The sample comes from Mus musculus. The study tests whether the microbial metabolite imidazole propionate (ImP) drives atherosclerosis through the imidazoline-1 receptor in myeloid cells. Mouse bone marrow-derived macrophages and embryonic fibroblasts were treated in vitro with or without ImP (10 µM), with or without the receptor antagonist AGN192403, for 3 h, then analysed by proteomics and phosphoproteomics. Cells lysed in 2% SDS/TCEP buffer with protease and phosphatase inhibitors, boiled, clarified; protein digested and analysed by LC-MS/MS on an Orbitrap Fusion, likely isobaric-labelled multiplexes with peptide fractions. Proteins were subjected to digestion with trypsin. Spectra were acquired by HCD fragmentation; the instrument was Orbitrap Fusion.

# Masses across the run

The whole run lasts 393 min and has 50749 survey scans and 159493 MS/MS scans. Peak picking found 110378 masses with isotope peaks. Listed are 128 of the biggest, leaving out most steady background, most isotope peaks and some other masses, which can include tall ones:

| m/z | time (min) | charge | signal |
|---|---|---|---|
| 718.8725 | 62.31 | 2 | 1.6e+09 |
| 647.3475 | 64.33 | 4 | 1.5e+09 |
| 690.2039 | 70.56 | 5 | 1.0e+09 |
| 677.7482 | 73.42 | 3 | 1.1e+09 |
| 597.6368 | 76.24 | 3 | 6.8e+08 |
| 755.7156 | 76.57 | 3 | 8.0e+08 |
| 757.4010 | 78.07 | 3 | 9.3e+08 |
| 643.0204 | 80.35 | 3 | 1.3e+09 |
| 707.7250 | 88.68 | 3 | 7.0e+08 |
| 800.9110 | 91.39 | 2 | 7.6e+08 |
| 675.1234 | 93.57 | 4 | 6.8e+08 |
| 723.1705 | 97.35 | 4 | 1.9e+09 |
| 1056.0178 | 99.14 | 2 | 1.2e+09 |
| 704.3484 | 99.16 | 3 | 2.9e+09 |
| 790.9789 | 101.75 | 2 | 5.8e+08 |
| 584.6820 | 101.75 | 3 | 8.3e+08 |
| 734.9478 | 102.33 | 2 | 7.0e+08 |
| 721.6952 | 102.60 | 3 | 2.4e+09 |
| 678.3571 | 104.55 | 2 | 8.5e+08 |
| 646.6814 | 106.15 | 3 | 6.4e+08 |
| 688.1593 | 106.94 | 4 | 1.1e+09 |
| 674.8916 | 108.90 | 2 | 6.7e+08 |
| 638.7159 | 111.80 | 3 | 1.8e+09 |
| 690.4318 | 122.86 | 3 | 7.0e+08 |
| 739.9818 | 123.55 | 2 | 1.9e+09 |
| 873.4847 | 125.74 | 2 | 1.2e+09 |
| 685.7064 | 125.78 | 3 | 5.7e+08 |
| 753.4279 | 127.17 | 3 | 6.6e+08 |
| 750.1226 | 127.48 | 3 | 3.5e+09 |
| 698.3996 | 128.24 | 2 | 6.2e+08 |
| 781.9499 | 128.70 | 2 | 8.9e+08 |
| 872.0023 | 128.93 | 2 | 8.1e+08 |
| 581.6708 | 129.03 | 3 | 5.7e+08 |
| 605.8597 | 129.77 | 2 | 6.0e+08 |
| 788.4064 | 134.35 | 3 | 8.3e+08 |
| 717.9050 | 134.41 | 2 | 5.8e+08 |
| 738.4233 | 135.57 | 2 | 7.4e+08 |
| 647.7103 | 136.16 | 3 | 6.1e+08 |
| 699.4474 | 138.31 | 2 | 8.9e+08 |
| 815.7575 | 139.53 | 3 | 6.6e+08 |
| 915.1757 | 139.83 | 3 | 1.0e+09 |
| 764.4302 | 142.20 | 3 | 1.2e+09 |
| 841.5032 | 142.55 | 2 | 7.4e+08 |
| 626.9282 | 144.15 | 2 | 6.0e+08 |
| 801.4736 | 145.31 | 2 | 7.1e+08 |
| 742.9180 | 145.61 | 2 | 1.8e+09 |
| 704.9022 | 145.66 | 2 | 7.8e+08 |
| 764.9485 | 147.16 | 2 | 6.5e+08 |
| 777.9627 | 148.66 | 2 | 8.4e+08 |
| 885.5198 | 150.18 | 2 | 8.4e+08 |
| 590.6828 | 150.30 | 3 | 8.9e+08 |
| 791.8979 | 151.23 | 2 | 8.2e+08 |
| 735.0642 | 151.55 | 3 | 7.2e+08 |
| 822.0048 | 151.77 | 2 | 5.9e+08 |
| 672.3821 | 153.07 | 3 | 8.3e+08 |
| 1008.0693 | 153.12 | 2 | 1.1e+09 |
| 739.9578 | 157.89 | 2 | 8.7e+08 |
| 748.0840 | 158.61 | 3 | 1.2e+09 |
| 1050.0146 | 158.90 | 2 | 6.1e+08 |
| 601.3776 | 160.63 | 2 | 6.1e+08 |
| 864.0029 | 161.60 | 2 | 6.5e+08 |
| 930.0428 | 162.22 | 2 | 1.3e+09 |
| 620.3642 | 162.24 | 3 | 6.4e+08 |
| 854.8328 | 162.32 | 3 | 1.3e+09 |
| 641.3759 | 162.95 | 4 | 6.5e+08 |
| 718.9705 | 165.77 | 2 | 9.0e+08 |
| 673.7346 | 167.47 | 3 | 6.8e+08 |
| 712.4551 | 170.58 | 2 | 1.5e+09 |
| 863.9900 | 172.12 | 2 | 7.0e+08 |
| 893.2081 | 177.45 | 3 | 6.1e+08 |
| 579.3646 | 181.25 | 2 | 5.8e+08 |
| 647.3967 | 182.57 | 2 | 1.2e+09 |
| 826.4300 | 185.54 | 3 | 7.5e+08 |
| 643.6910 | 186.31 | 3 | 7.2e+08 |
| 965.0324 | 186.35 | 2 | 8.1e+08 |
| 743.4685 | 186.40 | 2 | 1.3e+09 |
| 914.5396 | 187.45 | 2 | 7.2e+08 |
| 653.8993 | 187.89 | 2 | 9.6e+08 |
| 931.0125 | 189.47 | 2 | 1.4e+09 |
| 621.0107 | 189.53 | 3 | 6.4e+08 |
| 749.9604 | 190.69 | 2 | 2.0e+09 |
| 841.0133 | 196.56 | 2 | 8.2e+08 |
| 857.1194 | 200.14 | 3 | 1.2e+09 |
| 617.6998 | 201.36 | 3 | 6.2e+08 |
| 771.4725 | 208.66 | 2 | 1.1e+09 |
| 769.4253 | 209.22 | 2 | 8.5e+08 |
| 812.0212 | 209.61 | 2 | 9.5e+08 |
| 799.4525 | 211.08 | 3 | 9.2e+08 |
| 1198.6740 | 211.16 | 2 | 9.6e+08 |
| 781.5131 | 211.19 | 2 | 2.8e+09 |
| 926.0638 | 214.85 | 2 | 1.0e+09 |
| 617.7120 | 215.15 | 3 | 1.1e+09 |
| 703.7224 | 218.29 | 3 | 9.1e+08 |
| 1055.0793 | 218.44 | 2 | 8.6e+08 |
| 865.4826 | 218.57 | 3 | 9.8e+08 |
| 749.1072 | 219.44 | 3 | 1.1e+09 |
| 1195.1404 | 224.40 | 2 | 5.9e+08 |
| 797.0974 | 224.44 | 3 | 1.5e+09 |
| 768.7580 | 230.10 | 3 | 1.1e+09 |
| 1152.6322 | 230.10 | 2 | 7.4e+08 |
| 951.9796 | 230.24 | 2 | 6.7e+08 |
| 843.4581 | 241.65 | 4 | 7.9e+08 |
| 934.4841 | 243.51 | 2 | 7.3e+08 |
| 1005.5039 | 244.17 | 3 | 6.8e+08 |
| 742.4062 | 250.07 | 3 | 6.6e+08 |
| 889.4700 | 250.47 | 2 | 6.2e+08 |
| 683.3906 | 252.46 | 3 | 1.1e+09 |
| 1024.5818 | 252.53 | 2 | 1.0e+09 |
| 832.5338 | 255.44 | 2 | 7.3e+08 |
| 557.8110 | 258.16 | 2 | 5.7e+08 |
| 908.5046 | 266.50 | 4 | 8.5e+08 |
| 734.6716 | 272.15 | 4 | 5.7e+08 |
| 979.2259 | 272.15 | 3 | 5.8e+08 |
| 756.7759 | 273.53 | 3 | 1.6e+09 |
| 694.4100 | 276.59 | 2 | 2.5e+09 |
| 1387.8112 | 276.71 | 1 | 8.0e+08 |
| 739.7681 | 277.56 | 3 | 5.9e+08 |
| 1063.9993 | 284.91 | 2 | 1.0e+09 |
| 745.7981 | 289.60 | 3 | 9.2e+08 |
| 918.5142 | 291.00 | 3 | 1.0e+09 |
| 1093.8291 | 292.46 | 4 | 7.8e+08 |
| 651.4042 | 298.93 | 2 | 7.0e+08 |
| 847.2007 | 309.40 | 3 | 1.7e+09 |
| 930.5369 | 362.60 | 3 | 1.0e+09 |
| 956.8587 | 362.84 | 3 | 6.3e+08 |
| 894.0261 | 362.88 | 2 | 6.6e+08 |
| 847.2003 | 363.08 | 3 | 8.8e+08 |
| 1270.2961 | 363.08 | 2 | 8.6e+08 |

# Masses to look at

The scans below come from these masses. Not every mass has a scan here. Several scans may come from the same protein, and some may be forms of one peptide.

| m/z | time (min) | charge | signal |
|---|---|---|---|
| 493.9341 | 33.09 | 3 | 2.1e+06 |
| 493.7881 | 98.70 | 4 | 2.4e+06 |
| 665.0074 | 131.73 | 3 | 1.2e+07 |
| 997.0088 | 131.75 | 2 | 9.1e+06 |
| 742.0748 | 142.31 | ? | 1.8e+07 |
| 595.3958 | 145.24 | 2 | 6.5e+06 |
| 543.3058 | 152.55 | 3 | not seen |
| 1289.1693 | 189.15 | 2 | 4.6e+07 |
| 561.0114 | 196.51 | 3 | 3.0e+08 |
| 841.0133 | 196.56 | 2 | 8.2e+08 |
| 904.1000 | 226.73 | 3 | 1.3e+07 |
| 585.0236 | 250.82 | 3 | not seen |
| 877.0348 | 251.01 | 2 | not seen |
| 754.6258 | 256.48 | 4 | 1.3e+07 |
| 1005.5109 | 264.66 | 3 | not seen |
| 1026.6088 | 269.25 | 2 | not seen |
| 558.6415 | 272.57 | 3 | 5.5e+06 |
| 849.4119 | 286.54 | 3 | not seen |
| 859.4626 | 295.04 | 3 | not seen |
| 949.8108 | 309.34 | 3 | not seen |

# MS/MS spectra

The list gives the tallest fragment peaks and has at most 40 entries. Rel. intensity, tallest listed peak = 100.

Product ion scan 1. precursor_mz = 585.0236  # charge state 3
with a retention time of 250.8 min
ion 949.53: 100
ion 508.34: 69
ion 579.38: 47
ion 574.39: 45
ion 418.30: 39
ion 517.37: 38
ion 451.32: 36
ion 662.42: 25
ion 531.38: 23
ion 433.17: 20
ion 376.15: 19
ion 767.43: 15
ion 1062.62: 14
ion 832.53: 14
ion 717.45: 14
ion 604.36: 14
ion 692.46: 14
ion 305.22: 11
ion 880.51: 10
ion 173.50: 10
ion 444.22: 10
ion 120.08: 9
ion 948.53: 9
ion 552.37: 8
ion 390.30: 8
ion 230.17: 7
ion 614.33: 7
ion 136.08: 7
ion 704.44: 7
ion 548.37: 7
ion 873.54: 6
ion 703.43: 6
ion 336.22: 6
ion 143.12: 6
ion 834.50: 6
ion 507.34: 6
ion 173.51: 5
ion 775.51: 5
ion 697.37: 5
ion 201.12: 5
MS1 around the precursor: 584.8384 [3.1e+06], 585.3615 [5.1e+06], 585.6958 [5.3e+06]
Annotation:
451.32	y1
508.34	y2
579.38	y3
418.30	b1
531.38	b2
662.42	b3
775.51	b4
832.53	b5
390.30	a1
305.22	tag ion
Peptide: (tmtpro)-LLMLGLDNAGK(tmtpro)
ID confidence: almost certain, 99%
Protein: ADP-ribosylation factor-like protein 2 (Arl2, Q9D0J4)
Probably co-isolated: (tmtpro)-LVGPYDILAGK(tmtpro), 3+, precursor 585.36. Ions: b2 517.37, b3 574.39, y4 692.46, b6 949.53, b7 1062.62

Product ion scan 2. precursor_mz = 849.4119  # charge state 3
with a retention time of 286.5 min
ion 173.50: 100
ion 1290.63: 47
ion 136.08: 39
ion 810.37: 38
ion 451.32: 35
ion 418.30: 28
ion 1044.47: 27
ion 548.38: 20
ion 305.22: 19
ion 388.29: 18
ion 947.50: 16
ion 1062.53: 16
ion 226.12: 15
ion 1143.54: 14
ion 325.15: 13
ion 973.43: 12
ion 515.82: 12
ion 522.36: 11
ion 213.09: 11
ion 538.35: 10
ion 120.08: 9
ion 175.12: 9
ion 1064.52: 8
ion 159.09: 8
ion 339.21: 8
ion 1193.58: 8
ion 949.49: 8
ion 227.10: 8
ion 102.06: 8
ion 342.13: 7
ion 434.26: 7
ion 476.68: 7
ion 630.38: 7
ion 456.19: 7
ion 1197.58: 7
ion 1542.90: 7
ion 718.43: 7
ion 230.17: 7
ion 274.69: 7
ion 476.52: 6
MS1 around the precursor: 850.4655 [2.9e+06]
Annotation:
175.12	y1
947.50	y9
1062.53	y10
1193.58	y11
1290.63	y12
810.37	b4
973.43	b5
1044.47	b6
1143.54	b7
102.06	imm(E)
136.08	imm(Y)
305.22	tag ion
Peptide: (tmtpro)-DC(cam)TEYAVLPMDGATLAEVMR
ID confidence: highly likely, 90%
Protein: Clustered mitochondria protein homolog (Cluh, Q5SW19)

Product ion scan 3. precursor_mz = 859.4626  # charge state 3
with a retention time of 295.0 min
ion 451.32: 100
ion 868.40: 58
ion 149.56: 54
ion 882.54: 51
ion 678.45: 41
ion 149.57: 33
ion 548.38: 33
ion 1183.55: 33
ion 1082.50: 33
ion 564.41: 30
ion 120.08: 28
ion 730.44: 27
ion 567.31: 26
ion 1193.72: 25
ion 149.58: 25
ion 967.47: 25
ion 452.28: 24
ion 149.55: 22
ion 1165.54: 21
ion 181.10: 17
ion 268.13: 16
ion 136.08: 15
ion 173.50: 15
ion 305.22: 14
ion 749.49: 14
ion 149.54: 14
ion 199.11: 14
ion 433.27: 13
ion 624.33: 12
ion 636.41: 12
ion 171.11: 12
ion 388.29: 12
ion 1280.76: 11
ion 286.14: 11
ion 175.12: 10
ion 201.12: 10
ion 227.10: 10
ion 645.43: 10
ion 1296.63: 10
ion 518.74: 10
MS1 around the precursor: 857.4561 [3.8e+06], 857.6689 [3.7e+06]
Annotation:
451.32	y1
564.41	y2
678.45	y3
882.54	y5
1193.72	y8
1280.76	y9
452.28	b1
567.31	b2
624.33	b3
868.40	b5
967.47	b6
1082.50	b7
1183.55	b8
1296.63	b9
1165.54	b8-H2O
171.11	internal LG
181.10	internal PT-H2O
199.11	internal PT
201.12	internal IS
268.13	internal SPT-H2O
286.14	internal SPT
120.08	imm(F)
305.22	tag ion
Peptide: (tmtpro)-FN(deam)GEDVDTISPTLGFNIK(tmtpro)
ID confidence: almost certain, 99%
Protein: ADP-ribosylation factor-like protein 2 (Arl2, Q9D0J4)

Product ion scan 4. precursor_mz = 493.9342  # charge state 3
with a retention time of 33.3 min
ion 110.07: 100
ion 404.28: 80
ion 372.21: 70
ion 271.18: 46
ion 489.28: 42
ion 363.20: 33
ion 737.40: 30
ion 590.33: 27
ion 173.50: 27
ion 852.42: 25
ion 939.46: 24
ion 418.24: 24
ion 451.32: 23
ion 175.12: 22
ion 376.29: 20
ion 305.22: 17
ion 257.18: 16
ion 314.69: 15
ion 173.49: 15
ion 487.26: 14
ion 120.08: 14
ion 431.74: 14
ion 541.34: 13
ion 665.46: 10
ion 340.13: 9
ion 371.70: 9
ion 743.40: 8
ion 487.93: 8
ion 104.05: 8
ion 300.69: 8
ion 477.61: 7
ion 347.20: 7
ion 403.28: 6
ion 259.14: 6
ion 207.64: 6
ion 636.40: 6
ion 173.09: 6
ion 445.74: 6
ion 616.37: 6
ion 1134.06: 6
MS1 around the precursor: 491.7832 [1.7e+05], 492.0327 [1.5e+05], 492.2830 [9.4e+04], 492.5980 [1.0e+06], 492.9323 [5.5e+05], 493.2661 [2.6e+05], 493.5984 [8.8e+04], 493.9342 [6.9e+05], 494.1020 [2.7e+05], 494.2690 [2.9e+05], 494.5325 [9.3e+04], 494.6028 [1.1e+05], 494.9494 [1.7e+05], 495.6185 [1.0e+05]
Annotation:
175.12	y1
347.20	y3
418.24	y4
489.28	y5
590.33	y6
737.40	y7
852.42	y8
939.46	y9
404.28	b1
541.34	b2
271.18	b2++
314.69	b3++
743.40	b4
372.21	b4++
445.74	b5++
259.14	y2-NH3
363.20	b4-H2O++
487.26	b6-H2O++
376.29	a1
487.93	precursor-H2O+++
173.09	internal TA
340.13	internal HSD
110.07	imm(H)
120.08	imm(F)
305.22	tag ion
Peptide: (tmtpro)-VHSDFTAAATR
ID confidence: almost certain, 99%
Protein: Clustered mitochondria protein homolog (Cluh, Q5SW19)

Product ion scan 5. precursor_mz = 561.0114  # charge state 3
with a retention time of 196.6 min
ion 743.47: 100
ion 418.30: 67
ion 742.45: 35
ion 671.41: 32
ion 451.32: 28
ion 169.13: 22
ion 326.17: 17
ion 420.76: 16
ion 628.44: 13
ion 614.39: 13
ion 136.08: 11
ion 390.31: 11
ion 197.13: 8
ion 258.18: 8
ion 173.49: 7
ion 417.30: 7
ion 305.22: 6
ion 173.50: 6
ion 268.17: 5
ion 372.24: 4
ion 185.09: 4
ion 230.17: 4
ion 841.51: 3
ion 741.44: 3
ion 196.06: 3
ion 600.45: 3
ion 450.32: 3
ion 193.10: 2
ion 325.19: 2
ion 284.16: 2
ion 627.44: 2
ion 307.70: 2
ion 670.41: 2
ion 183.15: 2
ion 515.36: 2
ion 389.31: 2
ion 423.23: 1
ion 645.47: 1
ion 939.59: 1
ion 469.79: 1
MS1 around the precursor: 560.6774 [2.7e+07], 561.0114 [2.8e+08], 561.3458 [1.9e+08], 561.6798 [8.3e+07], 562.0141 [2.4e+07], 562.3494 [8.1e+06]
Annotation:
451.32	y1
614.39	y2
307.70	y2++
671.41	y3
742.45	y4
841.51	y5
469.79	y6++
418.30	b1
515.36	b2
628.44	b3
743.47	b4
939.59	b6
390.31	a1
600.45	a3
169.13	internal PV-CO
197.13	internal PV
268.17	internal PVA
325.19	internal PVAG
326.17	internal PLD
423.23	internal PLDP
136.08	imm(Y)
305.22	tag ion
Peptide: (tmtpro)-IPLDPVAGYK(tmtpro)
ID confidence: almost certain, 99%
Protein: Alpha-2-HS-glycoprotein (AHSG, P12763, Bos taurus), a common contaminant

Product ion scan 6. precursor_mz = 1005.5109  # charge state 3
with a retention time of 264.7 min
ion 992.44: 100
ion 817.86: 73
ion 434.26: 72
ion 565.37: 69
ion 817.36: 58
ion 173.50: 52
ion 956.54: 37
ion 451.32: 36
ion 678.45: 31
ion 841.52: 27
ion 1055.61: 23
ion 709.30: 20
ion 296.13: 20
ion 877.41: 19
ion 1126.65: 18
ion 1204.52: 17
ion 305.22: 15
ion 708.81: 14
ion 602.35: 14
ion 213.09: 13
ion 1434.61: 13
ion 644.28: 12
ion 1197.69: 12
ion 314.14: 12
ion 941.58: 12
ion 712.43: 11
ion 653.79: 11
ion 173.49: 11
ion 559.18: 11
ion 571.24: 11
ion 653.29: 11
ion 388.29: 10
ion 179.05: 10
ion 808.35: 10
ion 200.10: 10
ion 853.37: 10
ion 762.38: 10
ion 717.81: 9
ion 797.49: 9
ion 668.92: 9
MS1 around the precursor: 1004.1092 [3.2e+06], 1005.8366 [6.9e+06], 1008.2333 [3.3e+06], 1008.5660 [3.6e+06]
Annotation:
451.32	y1
565.37	y2
678.45	y3
841.52	y4
956.54	y5
1055.61	y6
1126.65	y7
1197.69	y8
434.26	b1
602.35	b3
762.38	b4
877.41	b5
992.44	b6
1204.52	b8
1434.61	b10
200.10	internal QA
213.09	internal DP
296.13	internal PDT-H2O
314.14	internal PDT
559.18	internal PAC(cam)DD
571.24	internal PDTEQ
305.22	tag ion
Peptide: (tmtpro)-EPAC(cam)DDPDTEQAALAAVDYINK(tmtpro)
ID confidence: highly likely, 90%
Protein: Alpha-2-HS-glycoprotein (AHSG, P12763, Bos taurus), a common contaminant

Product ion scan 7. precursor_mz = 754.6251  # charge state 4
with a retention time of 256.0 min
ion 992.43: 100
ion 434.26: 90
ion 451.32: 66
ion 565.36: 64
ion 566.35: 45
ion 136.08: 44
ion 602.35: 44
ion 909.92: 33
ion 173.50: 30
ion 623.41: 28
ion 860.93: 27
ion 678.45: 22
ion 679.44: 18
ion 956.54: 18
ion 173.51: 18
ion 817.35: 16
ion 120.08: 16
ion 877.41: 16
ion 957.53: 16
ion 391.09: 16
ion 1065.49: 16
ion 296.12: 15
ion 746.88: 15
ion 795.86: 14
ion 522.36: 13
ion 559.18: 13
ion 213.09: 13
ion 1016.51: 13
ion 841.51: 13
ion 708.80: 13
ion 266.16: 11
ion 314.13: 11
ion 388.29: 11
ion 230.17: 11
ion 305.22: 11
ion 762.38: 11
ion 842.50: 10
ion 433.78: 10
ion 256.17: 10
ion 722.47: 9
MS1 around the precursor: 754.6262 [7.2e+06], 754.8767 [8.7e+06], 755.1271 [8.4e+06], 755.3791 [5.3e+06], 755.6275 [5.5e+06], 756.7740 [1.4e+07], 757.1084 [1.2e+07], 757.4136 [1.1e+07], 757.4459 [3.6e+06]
Annotation:
451.32	y1
565.36	y2
678.45	y3
841.51	y4
956.54	y5
434.26	b1
602.35	b3
762.38	b4
877.41	b5
992.43	b6
213.09	internal DP
256.17	internal AAL
296.12	internal PDT-H2O
314.13	internal PDT
391.09	internal C(cam)DD
559.18	internal PAC(cam)DD
136.08	imm(Y)
305.22	tag ion
Peptide: (tmtpro)-EPAC(cam)DDPDTEQAALAAVDYINK(tmtpro) isolated at M+1
ID confidence: less likely, 35%
Runners-up: (tmtpro)-EPAC(cam)DDPDTEQAALAAVDYIN(deam)K(tmtpro) - less likely, 25%; (tmtpro)-EPAC(cam)DDPDTEQ(deam)AALAAVDYINK(tmtpro) - less likely, 10%
Protein: Alpha-2-HS-glycoprotein (AHSG, P12763, Bos taurus), a common contaminant, if the peptide is right

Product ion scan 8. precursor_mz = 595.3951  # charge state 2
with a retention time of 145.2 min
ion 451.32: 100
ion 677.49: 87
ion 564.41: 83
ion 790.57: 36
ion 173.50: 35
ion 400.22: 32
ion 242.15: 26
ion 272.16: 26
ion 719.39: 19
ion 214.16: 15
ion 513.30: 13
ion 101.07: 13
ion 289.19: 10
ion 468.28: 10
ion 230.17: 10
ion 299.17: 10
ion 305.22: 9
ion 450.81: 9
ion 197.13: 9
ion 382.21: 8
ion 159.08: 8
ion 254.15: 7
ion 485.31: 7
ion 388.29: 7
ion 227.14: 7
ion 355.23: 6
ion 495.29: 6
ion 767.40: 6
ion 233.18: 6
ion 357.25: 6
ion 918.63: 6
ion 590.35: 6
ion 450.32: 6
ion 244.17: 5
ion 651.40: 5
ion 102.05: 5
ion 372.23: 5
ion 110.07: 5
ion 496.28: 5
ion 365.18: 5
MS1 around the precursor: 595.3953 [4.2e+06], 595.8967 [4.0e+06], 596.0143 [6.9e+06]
Annotation:
451.32	y1
564.41	y2
677.49	y3
790.57	y4
918.63	y5
159.08	b2
272.16	b3
400.22	b4
513.30	b5
254.15	b3-H2O
382.21	b4-H2O
495.29	b5-H2O
496.28	b5-NH3
244.17	a3
372.23	a4
485.31	a5
214.16	internal IQ-CO
242.15	internal IQ
299.17	internal GIQ
355.23	internal IQI
101.07	imm(Q)
305.22	tag ion
Peptide: TGIQILLK(tmtpro)
ID confidence: almost certain, 99%
Protein: Clustered mitochondria protein homolog (Cluh, Q5SW19)

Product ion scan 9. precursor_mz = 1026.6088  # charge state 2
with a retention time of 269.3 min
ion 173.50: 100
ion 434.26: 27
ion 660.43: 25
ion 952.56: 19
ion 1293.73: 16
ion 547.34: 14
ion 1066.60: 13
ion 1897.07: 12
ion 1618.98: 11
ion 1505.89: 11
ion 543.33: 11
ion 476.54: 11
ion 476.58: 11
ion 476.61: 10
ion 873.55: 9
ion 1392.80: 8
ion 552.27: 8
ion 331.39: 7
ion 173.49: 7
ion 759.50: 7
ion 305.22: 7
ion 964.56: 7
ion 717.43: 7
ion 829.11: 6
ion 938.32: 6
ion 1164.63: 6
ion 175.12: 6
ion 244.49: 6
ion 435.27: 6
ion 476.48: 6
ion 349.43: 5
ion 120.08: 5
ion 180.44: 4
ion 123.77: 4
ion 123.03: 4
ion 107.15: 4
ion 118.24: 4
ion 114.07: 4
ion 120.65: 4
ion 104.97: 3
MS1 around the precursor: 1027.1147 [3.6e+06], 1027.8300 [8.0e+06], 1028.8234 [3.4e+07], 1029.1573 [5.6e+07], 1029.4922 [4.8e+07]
Annotation:
175.12	y1
543.33	y5
952.56	y9
1066.60	y10
1293.73	y12
1392.80	y13
1505.89	y14
1618.98	y15
434.26	b1
547.34	b2
660.43	b3
759.50	b4
873.55	b5
305.22	tag ion
Peptide: (tmtpro)-ELLVNLNPIAQPLASR
ID confidence: almost certain, 99%
Protein: H/ACA ribonucleoprotein complex subunit 2 (Nhp2, Q9CRB2)

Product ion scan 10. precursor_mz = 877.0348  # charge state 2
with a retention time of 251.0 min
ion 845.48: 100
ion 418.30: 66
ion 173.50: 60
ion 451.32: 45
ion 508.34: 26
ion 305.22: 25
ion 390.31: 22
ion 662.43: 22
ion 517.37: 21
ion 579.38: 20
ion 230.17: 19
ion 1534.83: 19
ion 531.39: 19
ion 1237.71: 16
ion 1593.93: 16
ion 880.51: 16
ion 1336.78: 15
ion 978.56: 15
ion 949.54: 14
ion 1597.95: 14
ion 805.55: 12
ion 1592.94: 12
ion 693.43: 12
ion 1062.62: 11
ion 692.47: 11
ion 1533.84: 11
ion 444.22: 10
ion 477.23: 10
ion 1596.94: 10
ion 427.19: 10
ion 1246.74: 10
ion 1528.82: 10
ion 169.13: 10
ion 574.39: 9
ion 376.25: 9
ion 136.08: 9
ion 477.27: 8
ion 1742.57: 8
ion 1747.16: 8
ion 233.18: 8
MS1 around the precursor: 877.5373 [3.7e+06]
The same neutral mass as scan 1, in a different charge state and at about the same time. Recurring here: scan 1's b1, b2, b3, y1, y2 and y3.
Annotation:
451.32	y1
508.34	y2
579.38	y3
693.43	y4
978.56	y7
418.30	b1
531.39	b2
662.43	b3
390.31	a1
305.22	tag ion
Peptide: (tmtpro)-LLMLGLDNAGK(tmtpro)
ID confidence: almost certain, 99%
Protein: ADP-ribosylation factor-like protein 2 (Arl2, Q9D0J4)

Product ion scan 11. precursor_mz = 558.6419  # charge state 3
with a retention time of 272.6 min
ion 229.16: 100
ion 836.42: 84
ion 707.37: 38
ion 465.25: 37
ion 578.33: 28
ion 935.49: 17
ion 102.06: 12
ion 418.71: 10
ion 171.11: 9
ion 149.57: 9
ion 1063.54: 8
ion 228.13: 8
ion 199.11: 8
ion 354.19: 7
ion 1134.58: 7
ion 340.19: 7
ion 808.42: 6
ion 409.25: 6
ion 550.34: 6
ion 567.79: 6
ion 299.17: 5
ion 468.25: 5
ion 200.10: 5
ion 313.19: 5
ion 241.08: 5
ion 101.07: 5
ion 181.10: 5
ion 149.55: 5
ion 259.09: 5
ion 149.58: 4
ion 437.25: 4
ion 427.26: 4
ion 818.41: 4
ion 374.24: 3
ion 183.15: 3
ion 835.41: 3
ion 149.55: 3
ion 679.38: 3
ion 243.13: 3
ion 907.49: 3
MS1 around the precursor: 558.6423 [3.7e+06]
Annotation:
229.16	y2
427.26	y4
465.25	b1
578.33	b2
707.37	b3
836.42	b4
935.49	b5
1063.54	b6
1134.58	b7
409.25	y4-H2O
818.41	b4-H2O
437.25	a1
550.34	a2
679.38	a3
808.42	a4
907.49	a5
171.11	internal PT-CO
181.10	internal PT-H2O
199.11	internal PT
200.10	internal QA
228.13	internal VQ
241.08	internal EE-H2O
243.13	internal LE
259.09	internal EE
299.17	internal VQA
313.19	internal QAL
101.07	imm(Q)
102.06	imm(E)
Peptide: (tmtpro)-C(cam)LEEVQALPTPL
ID confidence: almost certain, 99%
Protein: H/ACA ribonucleoprotein complex subunit 2 (Nhp2, Q9CRB2)

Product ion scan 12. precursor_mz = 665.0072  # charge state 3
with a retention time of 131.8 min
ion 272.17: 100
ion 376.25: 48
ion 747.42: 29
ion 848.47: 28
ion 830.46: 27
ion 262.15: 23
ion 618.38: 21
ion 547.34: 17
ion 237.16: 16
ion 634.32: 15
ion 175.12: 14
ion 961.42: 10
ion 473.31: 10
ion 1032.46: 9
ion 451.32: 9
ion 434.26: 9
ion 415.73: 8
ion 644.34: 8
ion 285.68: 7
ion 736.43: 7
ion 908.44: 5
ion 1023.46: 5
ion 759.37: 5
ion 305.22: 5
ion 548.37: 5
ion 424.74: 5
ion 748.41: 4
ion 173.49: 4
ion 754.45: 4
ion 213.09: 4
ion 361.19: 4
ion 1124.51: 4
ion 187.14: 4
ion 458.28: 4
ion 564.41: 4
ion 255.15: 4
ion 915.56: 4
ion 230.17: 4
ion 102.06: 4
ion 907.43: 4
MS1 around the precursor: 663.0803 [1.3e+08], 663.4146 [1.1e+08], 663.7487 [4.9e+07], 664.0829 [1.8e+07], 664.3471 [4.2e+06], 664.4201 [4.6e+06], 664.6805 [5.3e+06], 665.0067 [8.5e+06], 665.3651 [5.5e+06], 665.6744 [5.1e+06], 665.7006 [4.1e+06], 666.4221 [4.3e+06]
Annotation:
175.12	y1
272.17	y2
644.34	y6
759.37	y7
961.42	y9
1032.46	y10
434.26	b1
547.34	b2
618.38	b3
747.42	b4
848.47	b5
255.15	y2-NH3
830.46	b5-H2O
213.09	internal DP
102.06	imm(E)
305.22	tag ion
Peptide: (tmtpro)-ELAETIASDDGTVDPR
ID confidence: almost certain, 99%
Protein: Clustered mitochondria protein homolog (Cluh, Q5SW19)

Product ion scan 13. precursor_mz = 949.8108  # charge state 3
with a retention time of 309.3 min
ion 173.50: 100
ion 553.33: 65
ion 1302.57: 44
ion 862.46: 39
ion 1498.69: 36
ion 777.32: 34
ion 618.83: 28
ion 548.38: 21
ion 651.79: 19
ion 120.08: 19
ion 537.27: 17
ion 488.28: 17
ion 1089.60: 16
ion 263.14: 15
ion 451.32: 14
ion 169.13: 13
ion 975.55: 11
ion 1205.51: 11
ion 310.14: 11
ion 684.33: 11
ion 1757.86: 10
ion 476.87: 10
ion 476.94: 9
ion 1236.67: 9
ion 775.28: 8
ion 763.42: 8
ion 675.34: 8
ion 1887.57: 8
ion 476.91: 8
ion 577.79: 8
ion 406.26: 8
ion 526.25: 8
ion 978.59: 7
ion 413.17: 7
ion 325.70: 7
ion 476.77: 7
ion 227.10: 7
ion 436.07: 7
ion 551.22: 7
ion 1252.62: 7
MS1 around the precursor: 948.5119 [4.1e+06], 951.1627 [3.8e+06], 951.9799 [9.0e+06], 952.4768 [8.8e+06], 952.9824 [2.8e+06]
Annotation:
551.22	y4
777.32	y6
1205.51	y10
1302.57	y11
651.79	y11++
1498.69	y13
406.26	b1
553.33	b2
862.46	b5
975.55	b6
1089.60	b7
1236.67	b8
227.10	internal PE
310.14	internal PPD
413.17	internal PGEE
526.25	internal PGEEL
537.27	internal PPDLN
120.08	imm(F)
Peptide: (tmtpro)-TFPPDLNFLPVPGEELPEEC(cam)SR
ID confidence: almost certain, 99%
Protein: Clustered mitochondria protein homolog (Cluh, Q5SW19)

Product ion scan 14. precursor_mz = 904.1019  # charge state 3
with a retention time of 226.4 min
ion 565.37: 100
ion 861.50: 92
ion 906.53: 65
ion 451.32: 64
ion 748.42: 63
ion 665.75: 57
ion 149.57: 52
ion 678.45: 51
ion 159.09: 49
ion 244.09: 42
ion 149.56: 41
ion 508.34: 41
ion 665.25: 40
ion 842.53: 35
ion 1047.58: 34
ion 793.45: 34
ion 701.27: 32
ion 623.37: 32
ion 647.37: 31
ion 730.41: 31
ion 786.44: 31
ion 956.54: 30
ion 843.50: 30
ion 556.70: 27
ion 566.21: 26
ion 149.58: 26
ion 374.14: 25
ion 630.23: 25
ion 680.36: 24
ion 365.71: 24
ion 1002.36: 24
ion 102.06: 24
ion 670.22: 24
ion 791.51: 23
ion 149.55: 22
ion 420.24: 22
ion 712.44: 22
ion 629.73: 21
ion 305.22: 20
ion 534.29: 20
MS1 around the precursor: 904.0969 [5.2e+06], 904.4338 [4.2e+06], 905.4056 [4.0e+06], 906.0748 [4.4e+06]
Compared with scan 6, the neutral mass is about 304.23 Da lighter. Shared peaks include that scan's y1, y2, y3 and y5.
Annotation:
451.32	y1
565.37	y2
678.45	y3
956.54	y5
647.37	y9-NH3++
670.22	b6-H2O
102.06	a1
305.22	tag ion
Peptide: EPAC(cam)DDPDTEQAALAAVDYINK(tmtpro)
ID confidence: about even, 60%
Protein: Alpha-2-HS-glycoprotein (AHSG, P12763, Bos taurus), a common contaminant, if the peptide is right

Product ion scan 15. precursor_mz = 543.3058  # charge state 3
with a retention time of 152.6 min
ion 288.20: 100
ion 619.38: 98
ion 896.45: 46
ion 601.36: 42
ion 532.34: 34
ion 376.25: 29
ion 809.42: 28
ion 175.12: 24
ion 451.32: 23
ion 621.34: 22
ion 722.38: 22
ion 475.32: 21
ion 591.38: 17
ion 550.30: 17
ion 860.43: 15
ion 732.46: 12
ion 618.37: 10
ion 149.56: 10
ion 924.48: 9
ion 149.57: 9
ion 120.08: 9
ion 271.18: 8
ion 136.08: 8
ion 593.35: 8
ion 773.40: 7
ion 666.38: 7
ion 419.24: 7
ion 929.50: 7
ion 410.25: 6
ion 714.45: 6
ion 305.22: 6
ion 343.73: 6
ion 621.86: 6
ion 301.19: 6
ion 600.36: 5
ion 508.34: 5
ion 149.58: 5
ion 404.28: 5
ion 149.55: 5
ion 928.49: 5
Annotation:
175.12	y1
288.20	y2
550.30	y4
621.34	y5
722.38	y6
809.42	y7
896.45	y8
376.25	b1
475.32	b2
532.34	b3
619.38	b4
732.46	b5
271.18	y2-NH3
601.36	b4-H2O
714.45	b5-H2O
591.38	a4
120.08	imm(F)
305.22	tag ion
Peptide: (tmtpro)-AVGSISSTAFDIR
ID confidence: almost certain, 99%
Protein: Clustered mitochondria protein homolog (Cluh, Q5SW19)

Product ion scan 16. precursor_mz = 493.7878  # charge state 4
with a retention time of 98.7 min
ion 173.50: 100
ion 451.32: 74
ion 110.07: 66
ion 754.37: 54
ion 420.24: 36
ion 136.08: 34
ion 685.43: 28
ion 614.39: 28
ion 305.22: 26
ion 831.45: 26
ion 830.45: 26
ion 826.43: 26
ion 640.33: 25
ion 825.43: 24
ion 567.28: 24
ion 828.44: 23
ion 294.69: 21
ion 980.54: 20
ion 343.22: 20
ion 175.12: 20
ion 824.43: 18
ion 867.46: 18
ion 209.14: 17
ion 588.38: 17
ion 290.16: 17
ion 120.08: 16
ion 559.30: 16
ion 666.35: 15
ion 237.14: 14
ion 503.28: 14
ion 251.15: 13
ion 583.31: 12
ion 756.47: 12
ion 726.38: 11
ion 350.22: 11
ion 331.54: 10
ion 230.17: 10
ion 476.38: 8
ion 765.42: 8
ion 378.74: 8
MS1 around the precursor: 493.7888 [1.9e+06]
Annotation:
451.32	y1
588.38	y2
294.69	y2++
685.43	y3
343.22	y3++
756.47	y4
378.74	y4++
331.54	y6+++
420.24	b1
583.31	b2
640.33	b3
754.37	b4
867.46	b5
980.54	b6
559.30	b7++
726.38	a4
209.14	internal HV-CO
237.14	internal HV
251.15	internal LH
350.22	internal LHV
110.07	imm(H)
136.08	imm(Y)
305.22	tag ion
Peptide: (tmtpro)-DYGNLLHVAPHK(tmtpro)
ID confidence: almost certain, 99%
Protein: Holliday junction recognition protein (Hjurp, Q6PG16)

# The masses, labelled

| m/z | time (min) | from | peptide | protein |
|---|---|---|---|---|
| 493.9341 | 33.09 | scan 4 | (tmtpro)-VHSDFTAAATR | Cluh |
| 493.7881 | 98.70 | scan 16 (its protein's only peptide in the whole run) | (tmtpro)-DYGNLLHVAPHK(tmtpro) | Hjurp (rests on one peptide) |
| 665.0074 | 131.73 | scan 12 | (tmtpro)-ELAETIASDDGTVDPR | Cluh |
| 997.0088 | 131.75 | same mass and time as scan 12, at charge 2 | (tmtpro)-ELAETIASDDGTVDPR | Cluh |
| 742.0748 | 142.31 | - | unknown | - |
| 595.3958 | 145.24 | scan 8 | TGIQILLK(tmtpro) | Cluh |
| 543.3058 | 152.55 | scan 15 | (tmtpro)-AVGSISSTAFDIR | Cluh |
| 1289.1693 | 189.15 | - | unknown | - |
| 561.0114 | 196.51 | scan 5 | (tmtpro)-IPLDPVAGYK(tmtpro) | AHSG of Bos taurus, a contaminant |
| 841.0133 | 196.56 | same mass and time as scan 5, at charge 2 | (tmtpro)-IPLDPVAGYK(tmtpro) | AHSG of Bos taurus, a contaminant |
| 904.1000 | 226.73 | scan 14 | EPAC(cam)DDPDTEQAALAAVDYINK(tmtpro) (uncertain) | AHSG of Bos taurus, a contaminant, if the peptide is right |
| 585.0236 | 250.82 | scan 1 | (tmtpro)-LLMLGLDNAGK(tmtpro) | Arl2 |
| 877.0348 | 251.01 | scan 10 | (tmtpro)-LLMLGLDNAGK(tmtpro) | Arl2 |
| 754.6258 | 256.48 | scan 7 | (tmtpro)-EPAC(cam)DDPDTEQAALAAVDYINK(tmtpro) isolated at M+1 (only a guess) | AHSG of Bos taurus, a contaminant, if the peptide is right |
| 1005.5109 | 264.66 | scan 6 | (tmtpro)-EPAC(cam)DDPDTEQAALAAVDYINK(tmtpro) | AHSG of Bos taurus, a contaminant |
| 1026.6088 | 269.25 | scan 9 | (tmtpro)-ELLVNLNPIAQPLASR | Nhp2 |
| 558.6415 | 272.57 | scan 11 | (tmtpro)-C(cam)LEEVQALPTPL | Nhp2 |
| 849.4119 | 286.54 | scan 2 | (tmtpro)-DC(cam)TEYAVLPMDGATLAEVMR | Cluh |
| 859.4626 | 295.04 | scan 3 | (tmtpro)-FN(deam)GEDVDTISPTLGFNIK(tmtpro) | Arl2 |
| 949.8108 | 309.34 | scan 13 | (tmtpro)-TFPPDLNFLPVPGEELPEEC(cam)SR | Cluh |

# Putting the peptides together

- Scans 1, 3 and 10: 2 peptides of ADP-ribosylation factor-like protein 2 (Arl2, Q9D0J4). These scans cover residues 19-29 and 36-53 of its 184 residues.
- Scans 2, 4, 8, 12, 13 and 15: 6 peptides of Clustered mitochondria protein homolog (Cluh, Q5SW19). These scans cover residues 385-395, 569-590, 680-695, 706-718, 763-782 and 939-946 of its 1315 residues.
- Scans 5 and 6: 2 peptides of Alpha-2-HS-glycoprotein (AHSG, P12763, Bos taurus), a common contaminant. These scans cover residues 19-50 of its 359 residues. Scans 7 and 14 may belong here too.
- Scans 9 and 11: 2 peptides of H/ACA ribonucleoprotein complex subunit 2 (Nhp2, Q9CRB2). These scans cover residues 26-41 and 142-153 of its 153 residues.